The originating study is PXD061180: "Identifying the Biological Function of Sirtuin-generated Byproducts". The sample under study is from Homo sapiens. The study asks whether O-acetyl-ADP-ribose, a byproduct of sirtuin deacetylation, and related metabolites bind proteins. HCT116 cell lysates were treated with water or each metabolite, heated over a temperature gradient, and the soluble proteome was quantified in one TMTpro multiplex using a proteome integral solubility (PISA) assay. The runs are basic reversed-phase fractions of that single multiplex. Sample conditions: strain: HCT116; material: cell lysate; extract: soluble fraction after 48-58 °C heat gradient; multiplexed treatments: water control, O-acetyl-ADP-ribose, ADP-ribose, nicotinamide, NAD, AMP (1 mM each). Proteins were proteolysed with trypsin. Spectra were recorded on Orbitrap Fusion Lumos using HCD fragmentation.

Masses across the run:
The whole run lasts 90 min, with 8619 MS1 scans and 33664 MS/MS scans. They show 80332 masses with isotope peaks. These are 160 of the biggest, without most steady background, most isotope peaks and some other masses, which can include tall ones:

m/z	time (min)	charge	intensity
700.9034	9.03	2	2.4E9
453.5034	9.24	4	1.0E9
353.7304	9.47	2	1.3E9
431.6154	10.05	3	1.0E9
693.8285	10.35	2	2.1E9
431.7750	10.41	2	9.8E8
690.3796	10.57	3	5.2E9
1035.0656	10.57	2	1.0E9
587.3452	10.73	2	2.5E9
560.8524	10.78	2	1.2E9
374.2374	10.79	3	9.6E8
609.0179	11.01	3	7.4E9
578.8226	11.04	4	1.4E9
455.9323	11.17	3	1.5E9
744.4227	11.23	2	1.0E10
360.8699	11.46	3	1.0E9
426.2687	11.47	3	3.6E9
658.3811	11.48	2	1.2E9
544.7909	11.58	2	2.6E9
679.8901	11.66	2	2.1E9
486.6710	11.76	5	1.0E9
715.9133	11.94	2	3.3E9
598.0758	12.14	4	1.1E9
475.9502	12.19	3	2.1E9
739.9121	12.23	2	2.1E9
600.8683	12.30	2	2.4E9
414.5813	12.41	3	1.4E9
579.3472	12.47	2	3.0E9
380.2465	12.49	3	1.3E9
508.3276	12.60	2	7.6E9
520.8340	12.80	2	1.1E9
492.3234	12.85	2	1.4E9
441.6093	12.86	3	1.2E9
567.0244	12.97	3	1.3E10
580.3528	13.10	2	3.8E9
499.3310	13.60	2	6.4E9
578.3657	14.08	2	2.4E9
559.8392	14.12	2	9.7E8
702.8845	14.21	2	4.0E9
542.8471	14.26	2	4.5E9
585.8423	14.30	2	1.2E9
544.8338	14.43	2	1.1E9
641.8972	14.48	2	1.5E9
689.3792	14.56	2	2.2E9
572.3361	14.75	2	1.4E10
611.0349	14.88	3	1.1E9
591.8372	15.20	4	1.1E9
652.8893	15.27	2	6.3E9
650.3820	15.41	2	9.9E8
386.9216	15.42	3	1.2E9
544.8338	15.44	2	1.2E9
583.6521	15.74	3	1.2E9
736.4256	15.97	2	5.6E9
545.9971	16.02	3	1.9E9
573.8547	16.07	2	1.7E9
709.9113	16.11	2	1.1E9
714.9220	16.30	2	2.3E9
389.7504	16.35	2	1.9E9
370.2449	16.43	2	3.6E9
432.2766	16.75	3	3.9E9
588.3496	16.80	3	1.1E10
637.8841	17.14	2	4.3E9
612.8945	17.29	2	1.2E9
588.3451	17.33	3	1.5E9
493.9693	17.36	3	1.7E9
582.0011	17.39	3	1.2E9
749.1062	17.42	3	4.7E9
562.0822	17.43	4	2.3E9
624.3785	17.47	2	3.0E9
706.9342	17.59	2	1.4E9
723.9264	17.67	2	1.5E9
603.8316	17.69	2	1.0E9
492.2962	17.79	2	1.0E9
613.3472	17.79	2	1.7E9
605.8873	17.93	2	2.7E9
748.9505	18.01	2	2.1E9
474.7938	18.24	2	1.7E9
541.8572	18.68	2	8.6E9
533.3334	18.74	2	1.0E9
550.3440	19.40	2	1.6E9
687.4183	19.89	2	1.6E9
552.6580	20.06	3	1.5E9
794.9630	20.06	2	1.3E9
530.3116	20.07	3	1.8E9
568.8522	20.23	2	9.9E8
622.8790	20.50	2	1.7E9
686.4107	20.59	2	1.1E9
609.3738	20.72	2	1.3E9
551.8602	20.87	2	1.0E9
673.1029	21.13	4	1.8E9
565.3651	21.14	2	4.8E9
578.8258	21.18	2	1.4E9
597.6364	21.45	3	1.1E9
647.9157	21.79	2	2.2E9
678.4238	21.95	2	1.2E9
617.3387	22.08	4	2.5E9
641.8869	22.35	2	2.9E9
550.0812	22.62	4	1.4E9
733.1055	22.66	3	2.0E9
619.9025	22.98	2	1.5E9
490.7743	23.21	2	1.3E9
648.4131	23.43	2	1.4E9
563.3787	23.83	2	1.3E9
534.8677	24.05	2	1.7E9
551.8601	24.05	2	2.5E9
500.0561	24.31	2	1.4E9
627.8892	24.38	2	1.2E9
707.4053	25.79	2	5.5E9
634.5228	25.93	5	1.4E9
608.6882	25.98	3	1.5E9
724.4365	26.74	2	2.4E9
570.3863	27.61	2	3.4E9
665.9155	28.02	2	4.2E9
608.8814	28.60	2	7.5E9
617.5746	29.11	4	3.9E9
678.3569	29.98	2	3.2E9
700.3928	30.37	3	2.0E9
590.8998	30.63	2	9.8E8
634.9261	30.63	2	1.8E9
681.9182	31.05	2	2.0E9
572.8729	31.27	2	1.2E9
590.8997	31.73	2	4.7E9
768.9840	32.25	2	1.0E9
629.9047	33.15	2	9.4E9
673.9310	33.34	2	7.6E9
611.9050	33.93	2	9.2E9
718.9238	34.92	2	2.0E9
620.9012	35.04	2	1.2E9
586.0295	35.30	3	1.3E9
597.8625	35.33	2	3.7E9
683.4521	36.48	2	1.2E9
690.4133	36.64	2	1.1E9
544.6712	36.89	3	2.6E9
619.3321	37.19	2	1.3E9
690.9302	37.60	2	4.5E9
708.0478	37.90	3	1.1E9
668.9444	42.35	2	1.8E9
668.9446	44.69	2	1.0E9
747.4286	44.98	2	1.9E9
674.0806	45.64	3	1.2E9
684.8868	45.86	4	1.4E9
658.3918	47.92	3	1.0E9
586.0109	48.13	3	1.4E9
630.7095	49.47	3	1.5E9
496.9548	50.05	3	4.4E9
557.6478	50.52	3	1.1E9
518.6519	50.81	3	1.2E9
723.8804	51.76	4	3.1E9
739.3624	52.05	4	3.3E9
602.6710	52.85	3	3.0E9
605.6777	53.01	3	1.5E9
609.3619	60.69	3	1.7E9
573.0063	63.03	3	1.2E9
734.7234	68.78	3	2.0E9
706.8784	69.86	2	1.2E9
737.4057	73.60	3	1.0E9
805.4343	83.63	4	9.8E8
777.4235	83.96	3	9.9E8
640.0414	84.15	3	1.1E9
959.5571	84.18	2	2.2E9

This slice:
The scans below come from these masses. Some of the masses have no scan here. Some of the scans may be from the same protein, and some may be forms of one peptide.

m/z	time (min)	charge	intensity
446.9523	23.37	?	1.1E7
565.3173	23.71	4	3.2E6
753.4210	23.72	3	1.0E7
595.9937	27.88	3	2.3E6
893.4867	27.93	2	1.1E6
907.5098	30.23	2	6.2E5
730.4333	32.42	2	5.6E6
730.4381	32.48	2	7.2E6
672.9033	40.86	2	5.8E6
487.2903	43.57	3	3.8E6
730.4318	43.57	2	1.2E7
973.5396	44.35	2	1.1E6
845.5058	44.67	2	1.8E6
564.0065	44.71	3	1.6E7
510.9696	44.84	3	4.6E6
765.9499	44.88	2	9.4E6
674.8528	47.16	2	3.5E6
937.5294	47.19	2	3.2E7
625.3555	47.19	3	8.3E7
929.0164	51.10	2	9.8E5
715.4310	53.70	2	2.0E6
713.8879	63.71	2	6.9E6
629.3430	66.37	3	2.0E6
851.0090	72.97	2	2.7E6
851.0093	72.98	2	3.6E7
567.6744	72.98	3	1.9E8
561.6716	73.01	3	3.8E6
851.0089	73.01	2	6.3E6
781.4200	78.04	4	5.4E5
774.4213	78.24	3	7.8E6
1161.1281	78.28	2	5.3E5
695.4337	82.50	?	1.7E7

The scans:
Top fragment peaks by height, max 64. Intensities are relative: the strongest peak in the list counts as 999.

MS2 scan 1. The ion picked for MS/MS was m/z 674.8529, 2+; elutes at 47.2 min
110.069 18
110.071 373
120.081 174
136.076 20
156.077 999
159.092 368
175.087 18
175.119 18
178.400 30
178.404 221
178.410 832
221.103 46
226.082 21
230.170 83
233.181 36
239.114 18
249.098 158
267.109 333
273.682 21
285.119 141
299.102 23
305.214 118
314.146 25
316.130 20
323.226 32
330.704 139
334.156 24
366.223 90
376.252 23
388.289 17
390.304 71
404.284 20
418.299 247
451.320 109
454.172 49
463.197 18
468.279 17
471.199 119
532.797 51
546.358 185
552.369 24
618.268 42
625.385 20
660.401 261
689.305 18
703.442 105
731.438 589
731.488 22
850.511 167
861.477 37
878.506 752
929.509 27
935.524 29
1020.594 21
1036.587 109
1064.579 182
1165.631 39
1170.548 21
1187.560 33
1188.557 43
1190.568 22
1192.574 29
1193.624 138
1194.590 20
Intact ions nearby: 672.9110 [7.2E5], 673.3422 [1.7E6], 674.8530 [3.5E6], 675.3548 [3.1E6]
Fragment assignments: {"y1 +H": 156.077, "y2 +E": 285.119, "y3 +W": 471.199, "y4 +F": 618.268, "y5 +A": 689.305, "b1 +[TMTpro]-L": 418.299, "b2 +Q": 546.358, "b3 +N": 660.401, "b4 +A": 731.438, "b5 +F": 878.506, "b6 +W": 1064.579, "b7 +E": 1193.624, "y2-18": 267.109, "b5-17": 861.477, "a1": 390.304, "a4": 703.442, "a5": 850.511, "a6": 1036.587, "a7": 1165.631, "int(QNA)": 314.146, "int(WE)": 316.130, "int(FW)": 334.156, "int(FWE)": 463.197, "immonium H": 110.071, "immonium F": 120.081, "immonium W": 159.092, "cleaved tag": 305.214}
Hits:
1. [TMTpro]-LQNAFWEH | very strong, 99%
Protein: RelA-associated inhibitor (PPP1R13L, Q8WUF5)

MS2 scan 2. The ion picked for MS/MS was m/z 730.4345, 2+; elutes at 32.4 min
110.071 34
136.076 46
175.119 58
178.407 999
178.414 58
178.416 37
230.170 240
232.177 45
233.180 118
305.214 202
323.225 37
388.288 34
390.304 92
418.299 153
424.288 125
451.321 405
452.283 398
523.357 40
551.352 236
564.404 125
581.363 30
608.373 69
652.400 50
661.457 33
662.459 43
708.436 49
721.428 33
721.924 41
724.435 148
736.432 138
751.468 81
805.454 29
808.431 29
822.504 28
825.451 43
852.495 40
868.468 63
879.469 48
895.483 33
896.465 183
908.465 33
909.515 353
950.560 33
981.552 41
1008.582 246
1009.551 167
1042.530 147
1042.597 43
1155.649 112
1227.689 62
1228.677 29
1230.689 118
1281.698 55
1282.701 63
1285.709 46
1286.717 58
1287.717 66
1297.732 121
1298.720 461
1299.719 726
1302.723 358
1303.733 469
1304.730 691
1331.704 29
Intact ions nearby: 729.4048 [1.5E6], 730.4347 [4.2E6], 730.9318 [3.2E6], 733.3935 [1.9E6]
Fragment assignments: {"y1 +K[TMTpro]": 451.321, "y2 +I": 564.404, "y3 +C[Carbamidomethyl]": 724.435, "y4 +Q": 852.495, "y5 +G": 909.515, "y6 +V": 1008.582, "b1 +[TMTpro]-F": 452.283, "b2 +V": 551.352, "b3 +G": 608.373, "b4 +Q": 736.432, "b5 +C[Carbamidomethyl]": 896.465, "b6 +I": 1009.551, "a1": 424.288, "a2": 523.357, "a4": 708.436, "a5": 868.468, "a6": 981.552, "prec-18^2": 721.428, "prec-17^2": 721.924, "cleaved tag": 305.214}
Hits:
1. [TMTpro]-FVGQC[Carbamidomethyl]IK[TMTpro] | very strong, 99%
Protein: Box C/D snoRNA protein 1 (ZNHIT6, Q9NWK9)

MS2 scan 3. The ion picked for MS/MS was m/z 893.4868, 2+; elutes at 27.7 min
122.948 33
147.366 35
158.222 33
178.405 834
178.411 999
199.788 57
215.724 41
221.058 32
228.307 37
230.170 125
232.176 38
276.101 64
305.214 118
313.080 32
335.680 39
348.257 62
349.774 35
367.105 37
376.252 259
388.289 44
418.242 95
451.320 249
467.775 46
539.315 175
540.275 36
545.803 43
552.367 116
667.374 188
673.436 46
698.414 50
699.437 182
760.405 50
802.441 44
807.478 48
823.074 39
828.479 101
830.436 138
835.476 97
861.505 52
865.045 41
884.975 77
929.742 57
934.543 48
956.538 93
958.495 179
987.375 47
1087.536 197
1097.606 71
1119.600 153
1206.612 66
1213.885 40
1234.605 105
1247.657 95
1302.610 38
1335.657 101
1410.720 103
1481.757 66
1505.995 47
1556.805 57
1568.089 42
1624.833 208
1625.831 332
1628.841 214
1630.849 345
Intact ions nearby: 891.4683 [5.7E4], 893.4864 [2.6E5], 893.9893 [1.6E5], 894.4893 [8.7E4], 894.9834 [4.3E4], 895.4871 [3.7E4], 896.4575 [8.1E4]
Fragment assignments: {"y1 +K[TMTpro]": 451.320, "y2 +T": 552.367, "y3 +F": 699.437, "y4 +E": 828.479, "y5 +Q": 956.538, "y6 +Y": 1119.600, "y7 +Q": 1247.657, "y8 +Y": 1410.720, "b1 +[TMTpro]-A": 376.252, "b2 +Y": 539.315, "b3 +Q": 667.374, "b4 +Y": 830.436, "b5 +Q": 958.495, "b6 +E": 1087.536, "b7 +F": 1234.605, "b8 +T": 1335.657, "a1": 348.257, "a4": 802.441, "a7": 1206.612, "prec-17^2": 884.975, "cleaved tag": 305.214}
Hits:
1. [TMTpro]-AYQYQEFTK[TMTpro] | very strong, 99%
Protein: G patch domain-containing protein 2 (GPATCH2, Q9NW75)

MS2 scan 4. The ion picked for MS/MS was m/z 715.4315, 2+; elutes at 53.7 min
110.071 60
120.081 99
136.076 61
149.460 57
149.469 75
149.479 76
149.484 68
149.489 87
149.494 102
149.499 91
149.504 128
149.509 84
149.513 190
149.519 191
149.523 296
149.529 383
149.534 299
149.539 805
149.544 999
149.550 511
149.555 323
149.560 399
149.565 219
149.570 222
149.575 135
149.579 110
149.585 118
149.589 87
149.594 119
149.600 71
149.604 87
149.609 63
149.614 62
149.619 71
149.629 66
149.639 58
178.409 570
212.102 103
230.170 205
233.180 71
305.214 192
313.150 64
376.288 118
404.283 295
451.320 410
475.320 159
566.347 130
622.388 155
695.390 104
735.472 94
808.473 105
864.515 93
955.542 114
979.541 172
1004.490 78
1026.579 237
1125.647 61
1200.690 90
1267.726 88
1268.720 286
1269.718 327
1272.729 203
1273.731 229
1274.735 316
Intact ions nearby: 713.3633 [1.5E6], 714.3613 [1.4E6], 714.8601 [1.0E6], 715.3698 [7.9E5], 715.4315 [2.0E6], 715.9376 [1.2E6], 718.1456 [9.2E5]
Fragment assignments: {"y1 +K[TMTpro]": 451.320, "y2 +D": 566.347, "y3 +E": 695.390, "y4 +L": 808.473, "y5 +F": 955.542, "y6 +A": 1026.579, "b1 +[TMTpro]-V": 404.283, "b2 +A": 475.320, "b3 +F": 622.388, "b4 +L": 735.472, "b5 +E": 864.515, "b6 +D": 979.541, "a1": 376.288, "immonium F": 120.081, "cleaved tag": 305.214}
Hits:
1. [TMTpro]-VAFLEDK[TMTpro] | very strong, 99%
Protein: Large ribosomal subunit protein uL4m (MRPL4, Q9BYD3)

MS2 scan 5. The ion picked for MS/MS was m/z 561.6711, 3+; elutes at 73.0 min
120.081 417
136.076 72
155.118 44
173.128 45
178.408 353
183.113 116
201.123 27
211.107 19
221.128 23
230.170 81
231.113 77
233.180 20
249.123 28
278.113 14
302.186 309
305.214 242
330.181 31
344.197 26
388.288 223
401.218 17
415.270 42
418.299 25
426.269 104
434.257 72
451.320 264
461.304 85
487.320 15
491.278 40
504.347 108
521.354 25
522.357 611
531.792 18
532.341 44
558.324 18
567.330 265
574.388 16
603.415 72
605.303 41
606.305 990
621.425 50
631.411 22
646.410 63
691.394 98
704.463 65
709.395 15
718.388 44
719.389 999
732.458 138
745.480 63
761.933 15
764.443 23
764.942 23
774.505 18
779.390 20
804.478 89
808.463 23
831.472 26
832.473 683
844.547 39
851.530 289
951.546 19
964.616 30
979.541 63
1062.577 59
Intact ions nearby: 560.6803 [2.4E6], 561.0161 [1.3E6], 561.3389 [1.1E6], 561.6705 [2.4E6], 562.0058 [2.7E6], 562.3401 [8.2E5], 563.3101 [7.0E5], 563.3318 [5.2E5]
Fragment assignments: {"y1 +K[TMTpro]": 451.320, "y2 +A": 522.357, "y3 +V": 621.425, "y4 +T[Dehydrated]": 704.463, "y5 +F": 851.530, "y5^2": 426.269, "y6 +L": 964.616, "b1 +[TMTpro]-E": 434.257, "b2 +G": 491.278, "b3 +D": 606.305, "b4 +L": 719.389, "b5 +L": 832.473, "b6 +F": 979.541, "b7 +T[Dehydrated]": 1062.577, "y2-18": 504.347, "y3-18": 603.415, "a4": 691.394, "a5": 804.478, "a6": 951.546, "int(T[Dehydrated]V-28)": 155.118, "int(T[Dehydrated]V)": 183.113, "int(FT[Dehydrated])": 231.113, "int(FT[Dehydrated]V)": 330.181, "int(LFT[Dehydrated])": 344.197, "int(FT[Dehydrated]VA)": 401.218, "immonium F": 120.081, "cleaved tag": 305.214}
Hits:
1. [TMTpro]-EGDLLFT[Dehydrated]VAK[TMTpro] | strong, 90%
Protein: Eukaryotic translation initiation factor 3 subunit I (EIF3I, Q13347)

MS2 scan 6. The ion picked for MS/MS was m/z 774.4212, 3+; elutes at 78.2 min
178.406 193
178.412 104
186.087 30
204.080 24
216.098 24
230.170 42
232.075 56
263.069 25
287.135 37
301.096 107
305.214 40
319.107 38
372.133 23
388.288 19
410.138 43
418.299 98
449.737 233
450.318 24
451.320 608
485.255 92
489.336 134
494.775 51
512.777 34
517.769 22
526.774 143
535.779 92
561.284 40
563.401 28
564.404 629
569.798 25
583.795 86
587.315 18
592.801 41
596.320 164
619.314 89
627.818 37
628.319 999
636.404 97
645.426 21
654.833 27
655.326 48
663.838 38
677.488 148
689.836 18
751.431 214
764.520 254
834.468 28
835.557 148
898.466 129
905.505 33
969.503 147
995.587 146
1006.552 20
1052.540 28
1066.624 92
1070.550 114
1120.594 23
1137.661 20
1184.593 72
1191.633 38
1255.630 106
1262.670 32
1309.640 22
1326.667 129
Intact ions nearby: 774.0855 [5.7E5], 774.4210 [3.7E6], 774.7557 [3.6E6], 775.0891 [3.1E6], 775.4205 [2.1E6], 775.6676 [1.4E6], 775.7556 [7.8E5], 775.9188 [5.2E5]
Fragment assignments: {"y1 +K[TMTpro]": 451.320, "y2 +L": 564.404, "y3 +L": 677.488, "y4 +S": 764.520, "y5 +A": 835.557, "y6 +C[Carbamidomethyl]": 995.587, "y7 +A": 1066.624, "y8 +A": 1137.661, "b1 +[TMTpro]-L": 418.299, "b2 +A": 489.336, "b3 +F": 636.404, "b4 +D": 751.431, "b5 +M[Oxidation]": 898.466, "b6 +A": 969.503, "b7 +T": 1070.550, "b8 +N": 1184.593, "b9 +A": 1255.630, "b10 +A": 1326.667, "b5-64": 834.468, "b6-64": 905.505, "b7-64": 1006.552, "b7-18": 1052.540, "b8-64": 1120.594, "b9-64": 1191.633, "b10-64": 1262.670, "b10-17": 1309.640, "int(NA)": 186.087, "int(AC[Carbamidomethyl]-28)": 204.080, "int(TN)": 216.098, "int(AC[Carbamidomethyl])": 232.075, "int(DM[Oxidation])": 263.069, "int(ATN)": 287.135, "int(C[Carbamidomethyl]AS-18)": 301.096, "int(C[Carbamidomethyl]AS)": 319.107, "int(FDM[Oxidation])": 410.138, "cleaved tag": 305.214}
Hits:
1. [TMTpro]-LAFDM[Oxidation]ATNAAC[Carbamidomethyl]ASLLK[TMTpro] | very strong, 99%
Protein: Osteoclast-stimulating factor 1 (OSTF1, Q92882)

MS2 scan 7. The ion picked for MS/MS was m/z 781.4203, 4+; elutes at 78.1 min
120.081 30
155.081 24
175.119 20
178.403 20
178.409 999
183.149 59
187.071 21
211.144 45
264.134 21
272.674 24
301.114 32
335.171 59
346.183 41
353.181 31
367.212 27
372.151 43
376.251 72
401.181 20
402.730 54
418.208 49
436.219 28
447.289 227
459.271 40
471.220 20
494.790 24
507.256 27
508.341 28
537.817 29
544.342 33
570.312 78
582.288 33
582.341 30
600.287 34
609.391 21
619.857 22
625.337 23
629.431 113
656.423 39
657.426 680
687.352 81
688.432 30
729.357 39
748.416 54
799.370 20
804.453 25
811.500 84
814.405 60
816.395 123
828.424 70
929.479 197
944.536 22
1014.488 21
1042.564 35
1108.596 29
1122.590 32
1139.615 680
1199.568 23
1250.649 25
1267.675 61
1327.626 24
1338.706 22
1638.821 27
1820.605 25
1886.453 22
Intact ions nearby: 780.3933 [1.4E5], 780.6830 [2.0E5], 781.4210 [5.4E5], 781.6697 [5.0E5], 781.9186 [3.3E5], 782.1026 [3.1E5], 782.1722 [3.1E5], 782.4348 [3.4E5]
Fragment assignments: {"y1 +R": 175.119, "y3 +GN": 346.183, "y4 +I": 459.271, "y6 +NN": 687.352, "y7 +E": 816.395, "y8 +L": 929.479, "y9 +I": 1042.564, "y10 +P": 1139.615, "y10^2": 570.312, "y11 +Q": 1267.675, "y12 +A": 1338.706, "y15 +GEN": 1638.821, "b1 +[TMTpro]-A": 376.251, "b2 +A": 447.289, "b3 +P": 544.342, "b4 +L": 657.426, "b6 +PG": 811.500, "y7-17": 799.370, "y10-17": 1122.590, "y11-17": 1250.649, "y11-18^2": 625.337, "a4": 629.431, "int(PG)": 155.081, "int(PL-28)": 183.149, "int(GE)": 187.071, "int(PL)": 211.144, "int(GEN)": 301.114, "int(PGPT)": 353.181, "int(GENA)": 372.151, "int(LENN)": 471.220, "immonium F": 120.081}
Hits:
1. [TMTpro]-AAPLPGPTTAGFVGENAQPILENNIGNR | very strong, 99%
Protein: G patch domain-containing protein 2 (GPATCH2, Q9NW75)

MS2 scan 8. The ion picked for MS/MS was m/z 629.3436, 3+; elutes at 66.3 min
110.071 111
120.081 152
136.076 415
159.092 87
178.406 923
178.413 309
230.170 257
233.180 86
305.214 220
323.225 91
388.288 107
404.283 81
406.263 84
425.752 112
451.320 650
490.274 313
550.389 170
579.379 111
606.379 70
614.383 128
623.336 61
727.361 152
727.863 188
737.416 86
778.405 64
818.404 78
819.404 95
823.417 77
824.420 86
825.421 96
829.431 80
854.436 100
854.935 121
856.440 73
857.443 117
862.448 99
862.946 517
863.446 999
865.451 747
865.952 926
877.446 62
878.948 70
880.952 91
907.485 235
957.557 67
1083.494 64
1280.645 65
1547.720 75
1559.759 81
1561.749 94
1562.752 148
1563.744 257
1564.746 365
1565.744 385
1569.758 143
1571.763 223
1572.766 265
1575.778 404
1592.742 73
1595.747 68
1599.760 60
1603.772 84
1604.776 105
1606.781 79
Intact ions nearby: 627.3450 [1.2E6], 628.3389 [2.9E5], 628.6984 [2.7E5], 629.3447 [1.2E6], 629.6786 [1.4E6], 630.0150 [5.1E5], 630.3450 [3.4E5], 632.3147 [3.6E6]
Fragment assignments: {"y1 +K[TMTpro]": 451.320, "y2 +Y": 614.383, "y5^2 +E[Cation:Na]TL": 490.274, "y7 +WD": 1280.645, "b1 +[TMTpro]-T": 406.263, "b3 +SI": 606.379, "b5 +WD": 907.485, "prec-18^3": 623.336, "immonium Y": 136.076, "immonium W": 159.092, "cleaved tag": 305.214}
Hits:
1. [TMTpro]-TSIWDETLYK[TMTpro] plus a sodium ion in place of a proton (+21.982 Da), site not determined | strong, 90%
Protein: Ras-related GTP-binding protein A (RRAGA, Q7L523) (or a close relative)

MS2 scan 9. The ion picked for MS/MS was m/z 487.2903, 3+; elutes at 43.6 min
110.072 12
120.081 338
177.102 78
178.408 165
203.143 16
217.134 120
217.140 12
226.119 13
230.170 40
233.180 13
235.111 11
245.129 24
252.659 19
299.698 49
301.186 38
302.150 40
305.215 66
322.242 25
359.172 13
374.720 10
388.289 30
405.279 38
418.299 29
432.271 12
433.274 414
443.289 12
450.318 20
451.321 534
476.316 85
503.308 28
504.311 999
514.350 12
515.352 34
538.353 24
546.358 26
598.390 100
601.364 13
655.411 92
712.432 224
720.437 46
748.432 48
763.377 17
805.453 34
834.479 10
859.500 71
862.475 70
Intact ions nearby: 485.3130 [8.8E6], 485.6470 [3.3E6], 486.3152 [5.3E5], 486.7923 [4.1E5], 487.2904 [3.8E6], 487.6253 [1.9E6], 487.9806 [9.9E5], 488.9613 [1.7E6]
Fragment assignments: {"y1 +K[TMTpro]": 451.321, "y2 +F": 598.390, "y2^2": 299.698, "y3 +G": 655.411, "y4 +G": 712.432, "y5 +F": 859.500, "b1 +[TMTpro]-Q": 433.274, "b2 +A": 504.311, "b3 +P": 601.364, "b4 +F": 748.432, "b5 +G": 805.453, "b6 +G": 862.475, "a1": 405.279, "a2": 476.316, "a4": 720.437, "a6": 834.479, "int(PF-28)": 217.134, "int(PF)": 245.129, "int(PFG)": 302.150, "int(PFGG)": 359.172, "immonium F": 120.081, "cleaved tag": 305.215}
Hits:
1. [TMTpro]-QAPFGGFK[TMTpro] | very strong, 99%
Protein: Retinaldehyde dehydrogenase 3 (ALDH1A3, P47895)

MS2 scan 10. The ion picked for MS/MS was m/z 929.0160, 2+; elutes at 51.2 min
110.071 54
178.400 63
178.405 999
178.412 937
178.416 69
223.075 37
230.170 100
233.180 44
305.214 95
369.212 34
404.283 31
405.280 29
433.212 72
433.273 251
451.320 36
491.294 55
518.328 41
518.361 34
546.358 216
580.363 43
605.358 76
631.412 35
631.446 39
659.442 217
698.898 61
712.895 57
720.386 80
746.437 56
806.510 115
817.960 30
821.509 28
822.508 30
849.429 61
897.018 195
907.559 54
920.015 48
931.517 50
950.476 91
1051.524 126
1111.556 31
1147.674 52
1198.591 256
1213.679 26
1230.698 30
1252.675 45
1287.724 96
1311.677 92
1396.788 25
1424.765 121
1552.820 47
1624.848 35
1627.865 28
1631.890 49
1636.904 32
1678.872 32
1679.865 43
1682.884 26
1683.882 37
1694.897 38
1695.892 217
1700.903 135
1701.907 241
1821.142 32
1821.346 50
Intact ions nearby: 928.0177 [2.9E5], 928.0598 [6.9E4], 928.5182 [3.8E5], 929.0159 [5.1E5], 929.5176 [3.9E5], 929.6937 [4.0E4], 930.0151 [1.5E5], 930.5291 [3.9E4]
Fragment assignments: {"y1 +K[TMTpro]": 451.320, "y3 +N[Ammonia-loss]G": 605.358, "y4 +D": 720.386, "y5 +E": 849.429, "y6 +T": 950.476, "y7 +T": 1051.524, "y8 +F": 1198.591, "y9 +I": 1311.677, "y10 +L": 1424.765, "b1 +[TMTpro]-Q": 433.273, "b2 +L": 546.358, "b3 +I": 659.442, "b4 +F": 806.510, "b5 +T": 907.559, "b8 +TED": 1252.675, "a1": 405.280, "a2": 518.361, "a3": 631.446, "prec-18^2": 920.015, "cleaved tag": 305.214}
Hits:
1. [TMTpro]-QLIFTTEDN[Ammonia-loss]GK[TMTpro] | moderate, 75%
Protein: Translin-associated protein X (TSNAX, Q99598), if the peptide is right

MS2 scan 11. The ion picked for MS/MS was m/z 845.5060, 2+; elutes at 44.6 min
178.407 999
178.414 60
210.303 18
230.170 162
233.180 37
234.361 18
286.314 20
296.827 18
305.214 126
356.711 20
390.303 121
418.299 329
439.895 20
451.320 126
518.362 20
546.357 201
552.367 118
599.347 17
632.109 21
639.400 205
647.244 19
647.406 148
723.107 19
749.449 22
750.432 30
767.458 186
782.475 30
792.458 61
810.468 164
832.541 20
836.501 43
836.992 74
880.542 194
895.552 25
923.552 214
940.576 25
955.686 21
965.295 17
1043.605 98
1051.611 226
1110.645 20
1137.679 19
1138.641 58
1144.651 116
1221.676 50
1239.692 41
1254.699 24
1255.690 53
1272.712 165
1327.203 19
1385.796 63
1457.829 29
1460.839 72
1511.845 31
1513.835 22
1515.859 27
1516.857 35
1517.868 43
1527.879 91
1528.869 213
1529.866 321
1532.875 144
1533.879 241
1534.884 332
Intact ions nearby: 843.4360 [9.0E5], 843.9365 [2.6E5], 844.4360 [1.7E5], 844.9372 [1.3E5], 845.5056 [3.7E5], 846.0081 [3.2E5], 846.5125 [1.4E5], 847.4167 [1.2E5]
Fragment assignments: {"y1 +K[TMTpro]": 451.320, "y2 +T": 552.367, "y3 +S": 639.400, "y4 +Q": 767.458, "y5 +L": 880.542, "y6 +Y": 1043.605, "y7 +T": 1144.651, "y8 +Q": 1272.712, "b1 +[TMTpro]-I": 418.299, "b2 +Q": 546.357, "b3 +T": 647.406, "b4 +Y": 810.468, "b5 +L": 923.552, "b6 +Q": 1051.611, "b7 +S": 1138.641, "b8 +T": 1239.692, "y4-18": 749.449, "y4-17": 750.432, "y8-18": 1254.699, "y8-17": 1255.690, "b4-18": 792.458, "b8-18": 1221.676, "a1": 390.303, "a2": 518.362, "a4": 782.475, "a5": 895.552, "a7": 1110.645, "prec-18^2": 836.501, "prec-17^2": 836.992, "cleaved tag": 305.214}
Hits:
1. [TMTpro]-IQTYLQSTK[TMTpro] | very strong, 99%
Protein: UMP-CMP kinase (CMPK1, P30085)

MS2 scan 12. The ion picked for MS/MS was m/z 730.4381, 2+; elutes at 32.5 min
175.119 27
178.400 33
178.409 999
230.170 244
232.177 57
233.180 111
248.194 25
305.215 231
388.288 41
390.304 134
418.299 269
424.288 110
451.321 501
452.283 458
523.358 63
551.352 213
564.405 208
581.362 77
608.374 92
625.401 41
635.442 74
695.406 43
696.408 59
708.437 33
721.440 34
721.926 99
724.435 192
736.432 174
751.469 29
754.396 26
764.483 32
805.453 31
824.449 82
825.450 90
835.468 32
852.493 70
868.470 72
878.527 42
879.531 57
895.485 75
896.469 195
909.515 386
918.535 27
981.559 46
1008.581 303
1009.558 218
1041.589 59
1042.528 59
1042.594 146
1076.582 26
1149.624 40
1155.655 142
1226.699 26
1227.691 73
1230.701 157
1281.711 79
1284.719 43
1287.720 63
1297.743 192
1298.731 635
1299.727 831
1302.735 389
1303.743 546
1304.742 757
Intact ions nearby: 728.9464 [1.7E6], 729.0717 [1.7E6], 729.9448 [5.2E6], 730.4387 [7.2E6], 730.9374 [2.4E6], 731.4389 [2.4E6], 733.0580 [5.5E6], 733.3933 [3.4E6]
Same precursor as scan 2 and at about the same time. Shared peaks include scan 2's b4, b5, y1, y2, y3, y4, y5 and y6.
Fragment assignments: {"y1 +K[TMTpro]": 451.321, "y2 +I": 564.405, "y3 +C[Carbamidomethyl]": 724.435, "y4 +Q": 852.493, "y5 +G": 909.515, "y6 +V": 1008.581, "b1 +[TMTpro]-F": 452.283, "b2 +V": 551.352, "b3 +G": 608.374, "b4 +Q": 736.432, "b5 +C[Carbamidomethyl]": 896.469, "y4-17": 835.468, "a1": 424.288, "a2": 523.358, "a4": 708.437, "a5": 868.470, "prec-17^2": 721.926, "cleaved tag": 305.215}
Hits:
1. [TMTpro]-FVGQC[Carbamidomethyl]IK[TMTpro] | strong, 90%
Protein: Box C/D snoRNA protein 1 (ZNHIT6, Q9NWK9)

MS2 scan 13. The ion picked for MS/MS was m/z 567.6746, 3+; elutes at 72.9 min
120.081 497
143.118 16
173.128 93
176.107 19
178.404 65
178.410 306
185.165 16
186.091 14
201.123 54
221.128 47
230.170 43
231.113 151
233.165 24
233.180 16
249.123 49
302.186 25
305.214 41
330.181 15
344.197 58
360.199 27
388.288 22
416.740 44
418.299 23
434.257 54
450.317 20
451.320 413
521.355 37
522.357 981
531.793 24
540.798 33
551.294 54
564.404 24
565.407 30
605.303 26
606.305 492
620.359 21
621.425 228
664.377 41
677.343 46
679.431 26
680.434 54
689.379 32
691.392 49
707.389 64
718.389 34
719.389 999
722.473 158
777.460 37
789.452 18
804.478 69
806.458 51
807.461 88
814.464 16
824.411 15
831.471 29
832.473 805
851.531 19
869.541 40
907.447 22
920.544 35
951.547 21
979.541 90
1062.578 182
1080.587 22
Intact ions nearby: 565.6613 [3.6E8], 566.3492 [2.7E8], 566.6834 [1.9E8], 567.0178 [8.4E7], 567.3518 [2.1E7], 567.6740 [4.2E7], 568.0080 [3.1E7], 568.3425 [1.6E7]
Relative to scan 5, this peptide measures about 18.01 Da heavier. Shared peaks include scan 5's b1, b3, b4, b5, b6, y1, y2 and y3. Shifted by that mass: scan 5's b7 to 1080.587, y4 to 722.473, y5 to 869.541.
Fragment assignments: {"y1 +K[TMTpro]": 451.320, "y2 +A": 522.357, "y3 +V": 621.425, "y4 +T": 722.473, "y5 +F": 869.541, "b1 +[TMTpro]-E": 434.257, "b3 +GD": 606.305, "b4 +L": 719.389, "b5 +L": 832.473, "b6 +F": 979.541, "b7 +T": 1080.587, "y5-18": 851.531, "b5-18": 814.464, "b7-18": 1062.578, "a4": 691.392, "a5": 804.478, "a6": 951.547, "int(TV-28)": 173.128, "int(TV)": 201.123, "int(FT-28)": 221.128, "int(FT-18)": 231.113, "int(FT)": 249.123, "immonium F": 120.081, "cleaved tag": 305.214}
Hits:
1. [TMTpro]-EGDLLFTVAK[TMTpro] | very strong, 99%
Protein: Eukaryotic translation initiation factor 3 subunit I (EIF3I, Q13347)

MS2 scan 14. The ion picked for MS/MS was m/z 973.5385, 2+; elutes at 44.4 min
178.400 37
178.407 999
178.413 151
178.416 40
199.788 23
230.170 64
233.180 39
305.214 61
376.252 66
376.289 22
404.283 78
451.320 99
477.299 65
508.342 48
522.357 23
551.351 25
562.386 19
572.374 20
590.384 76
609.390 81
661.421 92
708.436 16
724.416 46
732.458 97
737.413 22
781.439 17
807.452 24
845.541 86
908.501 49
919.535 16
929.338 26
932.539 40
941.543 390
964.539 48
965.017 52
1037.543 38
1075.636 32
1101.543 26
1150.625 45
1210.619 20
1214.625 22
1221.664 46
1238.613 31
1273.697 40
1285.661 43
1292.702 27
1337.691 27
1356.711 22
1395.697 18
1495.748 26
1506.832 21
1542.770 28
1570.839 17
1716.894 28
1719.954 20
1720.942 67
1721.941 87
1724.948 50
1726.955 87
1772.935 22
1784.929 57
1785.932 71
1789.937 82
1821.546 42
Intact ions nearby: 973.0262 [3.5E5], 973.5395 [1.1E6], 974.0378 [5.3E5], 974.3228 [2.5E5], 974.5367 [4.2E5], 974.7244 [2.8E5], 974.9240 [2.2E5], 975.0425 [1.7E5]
Fragment assignments: {"y1 +K[TMTpro]": 451.320, "y2 +G": 508.342, "y3 +T": 609.390, "y4 +D": 724.416, "y7 +ETM[Oxidation]": 1101.543, "y8 +L": 1214.625, "y9 +A": 1285.661, "y10 +A": 1356.711, "y12 +TL": 1570.839, "b1 +[TMTpro]-A": 376.252, "b2 +T": 477.299, "b3 +L": 590.384, "b4 +A": 661.421, "b5 +A": 732.458, "b6 +L": 845.541, "b8 +ET": 1075.636, "b10 +M[Oxidation]D": 1337.691, "y5-64": 807.452, "y6-64": 908.501, "y7-64": 1037.543, "y8-64": 1150.625, "y9-64": 1221.664, "y10-64": 1292.702, "y12-64": 1506.832, "b3-18": 572.374, "b10-64": 1273.697, "a3": 562.386, "prec-64^2": 941.543, "prec-18^2": 964.539, "cleaved tag": 305.214}
Hits:
1. [TMTpro]-ATLAALETM[Oxidation]DTGK[TMTpro] | very strong, 99%
Protein: Retinaldehyde dehydrogenase 3 (ALDH1A3, P47895)

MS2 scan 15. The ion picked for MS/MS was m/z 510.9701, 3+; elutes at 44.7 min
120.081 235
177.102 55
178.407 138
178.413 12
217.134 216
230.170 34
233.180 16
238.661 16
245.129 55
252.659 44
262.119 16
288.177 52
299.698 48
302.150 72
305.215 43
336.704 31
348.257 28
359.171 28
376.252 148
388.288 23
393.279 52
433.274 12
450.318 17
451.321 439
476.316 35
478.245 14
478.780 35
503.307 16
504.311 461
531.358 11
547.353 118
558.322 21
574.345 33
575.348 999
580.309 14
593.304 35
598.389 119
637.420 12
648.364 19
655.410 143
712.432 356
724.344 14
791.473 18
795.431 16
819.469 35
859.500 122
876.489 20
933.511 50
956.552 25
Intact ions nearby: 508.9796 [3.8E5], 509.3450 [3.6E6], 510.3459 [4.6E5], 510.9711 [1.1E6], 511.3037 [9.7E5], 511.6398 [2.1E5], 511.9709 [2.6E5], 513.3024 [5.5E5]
Against scan 9, this peptide measures about 71.04 Da heavier. The peaks in common include that scan's y1, y2, y2^2, y3, y4 and y5. Moved by the same mass: that scan's b1 to 504.311 (b2 here), b2 to 575.348 (b3 here), b4 to 819.469 (b5 here), b5 to 876.489 (b6 here), b6 to 933.511 (b7 here).
Fragment assignments: {"y1 +K[TMTpro]": 451.321, "y2 +F": 598.389, "y2^2": 299.698, "y3 +G": 655.410, "y4 +G": 712.432, "y5 +F": 859.500, "y6 +P": 956.552, "y6^2": 478.780, "b1 +[TMTpro]-A": 376.252, "b2 +Q": 504.311, "b3 +A": 575.348, "b5 +PF": 819.469, "b6 +G": 876.489, "b7 +G": 933.511, "b3-17": 558.322, "a1": 348.257, "a2": 476.316, "a3": 547.353, "a5": 791.473, "int(PF-28)": 217.134, "int(PF)": 245.129, "int(FGG)": 262.119, "int(PFG)": 302.150, "int(PFGG)": 359.171, "immonium F": 120.081, "cleaved tag": 305.215}
Hits:
1. [TMTpro]-AQAPFGGFK[TMTpro] | very strong, 99%
Protein: Retinaldehyde dehydrogenase 3 (ALDH1A3, P47895)

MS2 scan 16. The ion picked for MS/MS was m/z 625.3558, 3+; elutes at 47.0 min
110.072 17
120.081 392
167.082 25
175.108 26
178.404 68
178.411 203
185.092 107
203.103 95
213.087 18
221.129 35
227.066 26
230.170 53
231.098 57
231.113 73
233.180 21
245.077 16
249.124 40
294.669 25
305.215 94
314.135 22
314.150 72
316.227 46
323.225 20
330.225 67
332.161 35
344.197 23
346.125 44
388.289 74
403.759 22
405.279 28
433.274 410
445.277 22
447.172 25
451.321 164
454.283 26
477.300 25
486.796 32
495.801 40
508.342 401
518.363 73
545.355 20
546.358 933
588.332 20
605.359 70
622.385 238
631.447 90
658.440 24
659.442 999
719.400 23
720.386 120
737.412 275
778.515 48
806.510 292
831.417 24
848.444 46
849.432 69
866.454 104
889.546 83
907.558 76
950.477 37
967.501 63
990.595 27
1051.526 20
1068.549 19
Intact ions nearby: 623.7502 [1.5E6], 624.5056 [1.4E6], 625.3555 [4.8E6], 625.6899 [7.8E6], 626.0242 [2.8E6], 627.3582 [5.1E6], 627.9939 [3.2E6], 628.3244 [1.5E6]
Fragment assignments: {"y1 +K[TMTpro]": 451.321, "y2 +G": 508.342, "y3 +N": 622.385, "y4 +D": 737.412, "y5 +E": 866.454, "y6 +T": 967.501, "y7 +T": 1068.549, "b1 +[TMTpro]-Q": 433.274, "b2 +L": 546.358, "b3 +I": 659.442, "b4 +F": 806.510, "b5 +T": 907.558, "y3-17": 605.359, "y4-18": 719.400, "y4-17": 720.386, "y5-18": 848.444, "y5-17": 849.432, "y6-17": 950.477, "y7-17": 1051.526, "b5-18": 889.546, "b6-18": 990.595, "a1": 405.279, "a2": 518.363, "a3": 631.447, "a4": 778.515, "int(TT-28)": 175.108, "int(TT-18)": 185.092, "int(TT)": 203.103, "int(TE-18)": 213.087, "int(FT-28)": 221.129, "int(ED-18)": 227.066, "int(TE)": 231.098, "int(FT-18)": 231.113, "int(ED)": 245.077, "int(FT)": 249.124, "int(TED)": 346.125, "int(TTED)": 447.172, "immonium F": 120.081, "cleaved tag": 305.215}
Hits:
1. [TMTpro]-QLIFTTEDNGK[TMTpro] | very strong, 99%
Protein: Translin-associated protein X (TSNAX, Q99598)

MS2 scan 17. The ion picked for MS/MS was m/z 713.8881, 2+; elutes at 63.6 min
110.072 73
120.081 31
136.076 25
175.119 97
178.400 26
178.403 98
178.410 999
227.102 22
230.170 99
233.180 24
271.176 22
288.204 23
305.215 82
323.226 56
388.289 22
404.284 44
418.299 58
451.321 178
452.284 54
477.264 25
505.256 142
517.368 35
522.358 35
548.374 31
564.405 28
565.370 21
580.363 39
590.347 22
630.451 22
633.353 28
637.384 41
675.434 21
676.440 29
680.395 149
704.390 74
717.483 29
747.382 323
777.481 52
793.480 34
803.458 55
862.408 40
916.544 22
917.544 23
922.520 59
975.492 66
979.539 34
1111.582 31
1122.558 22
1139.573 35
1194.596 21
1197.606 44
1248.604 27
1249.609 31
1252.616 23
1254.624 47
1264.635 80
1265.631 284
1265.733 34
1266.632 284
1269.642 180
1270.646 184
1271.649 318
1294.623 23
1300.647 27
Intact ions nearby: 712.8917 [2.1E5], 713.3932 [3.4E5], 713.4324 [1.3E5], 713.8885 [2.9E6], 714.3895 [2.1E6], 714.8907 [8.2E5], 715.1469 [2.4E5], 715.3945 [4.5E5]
Fragment assignments: {"y1 +R": 175.119, "y2 +I": 288.204, "y4 +GC[Carbamidomethyl]": 505.256, "y6 +LE": 747.382, "y7 +D": 862.408, "y8 +I": 975.492, "b1 +[TMTpro]-F": 452.284, "b2 +I": 565.370, "b3 +D": 680.395, "b4 +L": 793.480, "b5 +E": 922.520, "b6 +G": 979.539, "b7 +C[Carbamidomethyl]": 1139.573, "y2-17": 271.176, "a7": 1111.582, "immonium F": 120.081, "cleaved tag": 305.215}
Hits:
1. [TMTpro]-FIDLEGC[Carbamidomethyl]IR | very strong, 99%
Protein: Retinaldehyde dehydrogenase 3 (ALDH1A3, P47895)

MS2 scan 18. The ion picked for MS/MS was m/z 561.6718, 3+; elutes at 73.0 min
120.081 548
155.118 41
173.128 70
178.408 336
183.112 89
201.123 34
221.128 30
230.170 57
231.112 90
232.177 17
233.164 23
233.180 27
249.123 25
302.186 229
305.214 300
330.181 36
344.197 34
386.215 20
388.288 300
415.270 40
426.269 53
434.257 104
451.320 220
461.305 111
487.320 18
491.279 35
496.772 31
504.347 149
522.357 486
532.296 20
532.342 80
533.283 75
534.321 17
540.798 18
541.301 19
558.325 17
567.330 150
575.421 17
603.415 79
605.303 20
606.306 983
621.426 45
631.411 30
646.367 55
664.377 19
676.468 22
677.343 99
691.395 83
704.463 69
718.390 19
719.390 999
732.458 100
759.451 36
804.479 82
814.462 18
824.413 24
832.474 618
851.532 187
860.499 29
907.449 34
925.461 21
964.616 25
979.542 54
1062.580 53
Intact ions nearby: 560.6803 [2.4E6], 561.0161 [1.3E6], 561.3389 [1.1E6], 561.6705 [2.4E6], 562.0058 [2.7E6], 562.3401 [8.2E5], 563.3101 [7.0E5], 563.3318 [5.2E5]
The same precursor as scan 5 and at about the same time. Shared peaks include scan 5's b7, y1, y2, y3, y4, y5, y5^2 and y6.
Fragment assignments: {"y1 +K[TMTpro]": 451.320, "y2 +A": 522.357, "y3 +V": 621.426, "y4 +T[Dehydrated]": 704.463, "y5 +F": 851.532, "y5^2": 426.269, "y6 +L": 964.616, "b1 +[TMTpro]-E": 434.257, "b2 +G": 491.279, "b3 +D": 606.306, "b4 +L": 719.390, "b5 +L": 832.474, "b6 +F": 979.542, "b7 +T[Dehydrated]": 1062.580, "y2-18": 504.347, "y3-18": 603.415, "b5-18": 814.462, "a4": 691.395, "a5": 804.479, "int(T[Dehydrated]V-28)": 155.118, "int(T[Dehydrated]V)": 183.112, "int(FT[Dehydrated])": 231.112, "int(FT[Dehydrated]V)": 330.181, "int(LFT[Dehydrated])": 344.197, "immonium F": 120.081, "cleaved tag": 305.214}
Hits:
1. [TMTpro]-EGDLLFT[Dehydrated]VAK[TMTpro] | strong, 85%
Protein: Eukaryotic translation initiation factor 3 subunit I (EIF3I, Q13347)

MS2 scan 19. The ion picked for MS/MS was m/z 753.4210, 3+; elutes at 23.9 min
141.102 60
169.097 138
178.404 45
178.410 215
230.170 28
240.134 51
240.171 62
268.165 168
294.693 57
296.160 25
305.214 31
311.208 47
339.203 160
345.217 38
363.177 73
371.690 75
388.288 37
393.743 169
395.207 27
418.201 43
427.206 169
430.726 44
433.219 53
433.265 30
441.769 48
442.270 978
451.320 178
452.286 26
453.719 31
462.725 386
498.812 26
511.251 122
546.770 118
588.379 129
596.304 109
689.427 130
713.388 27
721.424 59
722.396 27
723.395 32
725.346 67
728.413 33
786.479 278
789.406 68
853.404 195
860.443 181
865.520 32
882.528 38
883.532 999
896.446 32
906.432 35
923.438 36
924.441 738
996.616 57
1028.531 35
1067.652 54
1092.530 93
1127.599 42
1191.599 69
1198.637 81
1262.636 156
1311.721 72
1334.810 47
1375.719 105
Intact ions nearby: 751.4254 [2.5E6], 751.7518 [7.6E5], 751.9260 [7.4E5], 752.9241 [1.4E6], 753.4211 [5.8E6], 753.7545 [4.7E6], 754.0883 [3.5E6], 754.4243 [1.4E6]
Fragment assignments: {"y1 +K[TMTpro]": 451.320, "y2 +H": 588.379, "y2^2": 294.693, "y3 +T": 689.427, "y3^2": 345.217, "y4 +P": 786.479, "y4^2": 393.743, "y5 +P": 883.532, "y5^2": 442.270, "y6 +L": 996.616, "y6^2": 498.812, "y7 +A": 1067.652, "y10 +PAV": 1334.810, "b3 +[TMTpro]-GSM[Oxidation]": 596.304, "b4 +E": 725.346, "b5 +Q": 853.404, "b6 +A": 924.441, "b8 +PA": 1092.530, "b9 +V": 1191.599, "b10 +A": 1262.636, "b11 +L": 1375.719, "y5-18": 865.520, "y5-18^2": 433.265, "b5-64": 789.406, "b6-64": 860.443, "b6-18": 906.432, "b8-64": 1028.531, "b9-64": 1127.599, "b10-64": 1198.637, "b11-64": 1311.721, "a6": 896.446, "int(AP-28)": 141.102, "int(AP)": 169.097, "int(APA)": 240.134, "int(PAV)": 268.165, "int(PPT)": 296.160, "int(APAV)": 339.203, "int(PPTH)": 433.219, "int(PAVAL)": 452.286, "cleaved tag": 305.214}
Hits:
1. [TMTpro]-GSM[Oxidation]EQAPAVALPPTHK[TMTpro] | very strong, 99%
Protein: RelA-associated inhibitor (PPP1R13L, Q8WUF5)

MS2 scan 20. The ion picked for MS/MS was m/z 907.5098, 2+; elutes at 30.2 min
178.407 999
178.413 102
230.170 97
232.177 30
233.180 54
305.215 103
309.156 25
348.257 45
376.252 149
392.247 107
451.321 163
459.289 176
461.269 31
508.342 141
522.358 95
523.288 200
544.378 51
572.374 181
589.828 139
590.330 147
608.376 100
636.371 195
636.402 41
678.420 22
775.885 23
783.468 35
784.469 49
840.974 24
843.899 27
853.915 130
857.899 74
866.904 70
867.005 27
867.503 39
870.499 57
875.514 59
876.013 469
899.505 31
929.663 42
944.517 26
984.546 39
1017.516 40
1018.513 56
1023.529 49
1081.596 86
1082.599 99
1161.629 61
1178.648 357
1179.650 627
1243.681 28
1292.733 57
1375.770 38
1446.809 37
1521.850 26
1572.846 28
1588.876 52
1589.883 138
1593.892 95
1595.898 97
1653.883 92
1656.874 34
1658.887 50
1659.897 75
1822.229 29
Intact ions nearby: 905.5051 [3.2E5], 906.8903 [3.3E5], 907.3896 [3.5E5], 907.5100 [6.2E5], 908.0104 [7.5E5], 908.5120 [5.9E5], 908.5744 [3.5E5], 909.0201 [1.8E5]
Fragment assignments: {"y1 +K[TMTpro]": 451.321, "y2 +G": 508.342, "y3 +Q": 636.402, "y4 +F": 783.468, "y5 +S": 870.499, "y6 +N": 984.546, "y7 +P": 1081.596, "y8 +P": 1178.648, "y8^2": 589.828, "b1 +[TMTpro]-A": 376.252, "b2 +M[Oxidation]": 523.288, "b3 +L": 636.371, "b6 +PPN": 944.517, "y8-17": 1161.629, "b2-64": 459.289, "b3-64": 572.374, "a1": 348.257, "a3": 608.376, "prec-64^2": 875.514, "int(PPN)": 309.156, "cleaved tag": 305.215, "y8^2 iso1": 590.330, "y7 iso1": 1082.599}
Hits:
1. [TMTpro]-AM[Oxidation]LPPNSFQGK[TMTpro] | very strong, 99%
Protein: 2,4-dienoyl-CoA reductase [(3E)-enoyl-CoA-producing], mitochondrial (DECR1, Q16698)

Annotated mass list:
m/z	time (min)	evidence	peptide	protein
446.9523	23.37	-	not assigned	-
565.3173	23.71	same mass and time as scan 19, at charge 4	[TMTpro]-GSM[Oxidation]EQAPAVALPPTHK[TMTpro]	PPP1R13L
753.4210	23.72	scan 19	[TMTpro]-GSM[Oxidation]EQAPAVALPPTHK[TMTpro]	PPP1R13L
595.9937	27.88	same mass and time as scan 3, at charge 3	[TMTpro]-AYQYQEFTK[TMTpro]	GPATCH2
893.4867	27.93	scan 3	[TMTpro]-AYQYQEFTK[TMTpro]	GPATCH2
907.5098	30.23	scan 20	[TMTpro]-AM[Oxidation]LPPNSFQGK[TMTpro]	DECR1
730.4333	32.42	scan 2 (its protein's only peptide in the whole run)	[TMTpro]-FVGQC[Carbamidomethyl]IK[TMTpro]	ZNHIT6 (rests on one peptide)
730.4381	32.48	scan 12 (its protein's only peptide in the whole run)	[TMTpro]-FVGQC[Carbamidomethyl]IK[TMTpro]	ZNHIT6 (rests on one peptide)
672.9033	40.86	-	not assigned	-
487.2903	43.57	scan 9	[TMTpro]-QAPFGGFK[TMTpro]	ALDH1A3
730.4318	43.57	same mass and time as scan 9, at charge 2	[TMTpro]-QAPFGGFK[TMTpro]	ALDH1A3
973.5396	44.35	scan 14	[TMTpro]-ATLAALETM[Oxidation]DTGK[TMTpro]	ALDH1A3
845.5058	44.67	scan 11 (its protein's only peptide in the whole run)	[TMTpro]-IQTYLQSTK[TMTpro]	CMPK1 (rests on one peptide)
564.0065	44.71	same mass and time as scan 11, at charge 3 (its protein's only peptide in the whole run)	[TMTpro]-IQTYLQSTK[TMTpro]	CMPK1 (rests on one peptide)
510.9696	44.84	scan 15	[TMTpro]-AQAPFGGFK[TMTpro]	ALDH1A3
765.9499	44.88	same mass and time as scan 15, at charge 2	[TMTpro]-AQAPFGGFK[TMTpro]	ALDH1A3
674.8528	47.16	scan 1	[TMTpro]-LQNAFWEH	PPP1R13L
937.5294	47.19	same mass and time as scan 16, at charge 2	[TMTpro]-QLIFTTEDNGK[TMTpro]	TSNAX
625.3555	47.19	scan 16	[TMTpro]-QLIFTTEDNGK[TMTpro]	TSNAX
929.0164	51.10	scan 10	[TMTpro]-QLIFTTEDN[Ammonia-loss]GK[TMTpro] (uncertain)	TSNAX, if the peptide is right
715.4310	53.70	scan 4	[TMTpro]-VAFLEDK[TMTpro]	MRPL4
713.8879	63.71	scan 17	[TMTpro]-FIDLEGC[Carbamidomethyl]IR	ALDH1A3
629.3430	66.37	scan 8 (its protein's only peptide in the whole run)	[TMTpro]-TSIWDETLYK[TMTpro] with a sodium ion in place of a proton (+21.982 Da); the site is not settled	RRAGA (or a close relative) (rests on one peptide)
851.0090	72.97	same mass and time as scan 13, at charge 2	[TMTpro]-EGDLLFTVAK[TMTpro]	EIF3I
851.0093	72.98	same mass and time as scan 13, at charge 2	[TMTpro]-EGDLLFTVAK[TMTpro]	EIF3I
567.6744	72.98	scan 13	[TMTpro]-EGDLLFTVAK[TMTpro]	EIF3I
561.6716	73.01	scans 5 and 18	[TMTpro]-EGDLLFT[Dehydrated]VAK[TMTpro]	EIF3I
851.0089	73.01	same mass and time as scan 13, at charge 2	[TMTpro]-EGDLLFTVAK[TMTpro]	EIF3I
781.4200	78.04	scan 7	[TMTpro]-AAPLPGPTTAGFVGENAQPILENNIGNR	GPATCH2
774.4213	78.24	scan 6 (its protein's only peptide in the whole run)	[TMTpro]-LAFDM[Oxidation]ATNAAC[Carbamidomethyl]ASLLK[TMTpro]	OSTF1 (rests on one peptide)
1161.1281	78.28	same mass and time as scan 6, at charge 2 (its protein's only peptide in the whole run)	[TMTpro]-LAFDM[Oxidation]ATNAAC[Carbamidomethyl]ASLLK[TMTpro]	OSTF1 (rests on one peptide)
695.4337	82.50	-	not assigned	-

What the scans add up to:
- Scans 1 and 19: 2 peptides of RelA-associated inhibitor (PPP1R13L, Q8WUF5). These scans cover residues 378-385 and 525-540 of its 828 residues.
- Scans 3 and 7: 2 peptides of G patch domain-containing protein 2 (GPATCH2, Q9NW75). These scans cover residues 198-206 and 446-473 of its 528 residues.
- Scans 9, 14, 15 and 17: 4 peptides of Retinaldehyde dehydrogenase 3 (ALDH1A3, P47895). These scans cover residues 112-124, 131-139 and 473-481 of its 512 residues.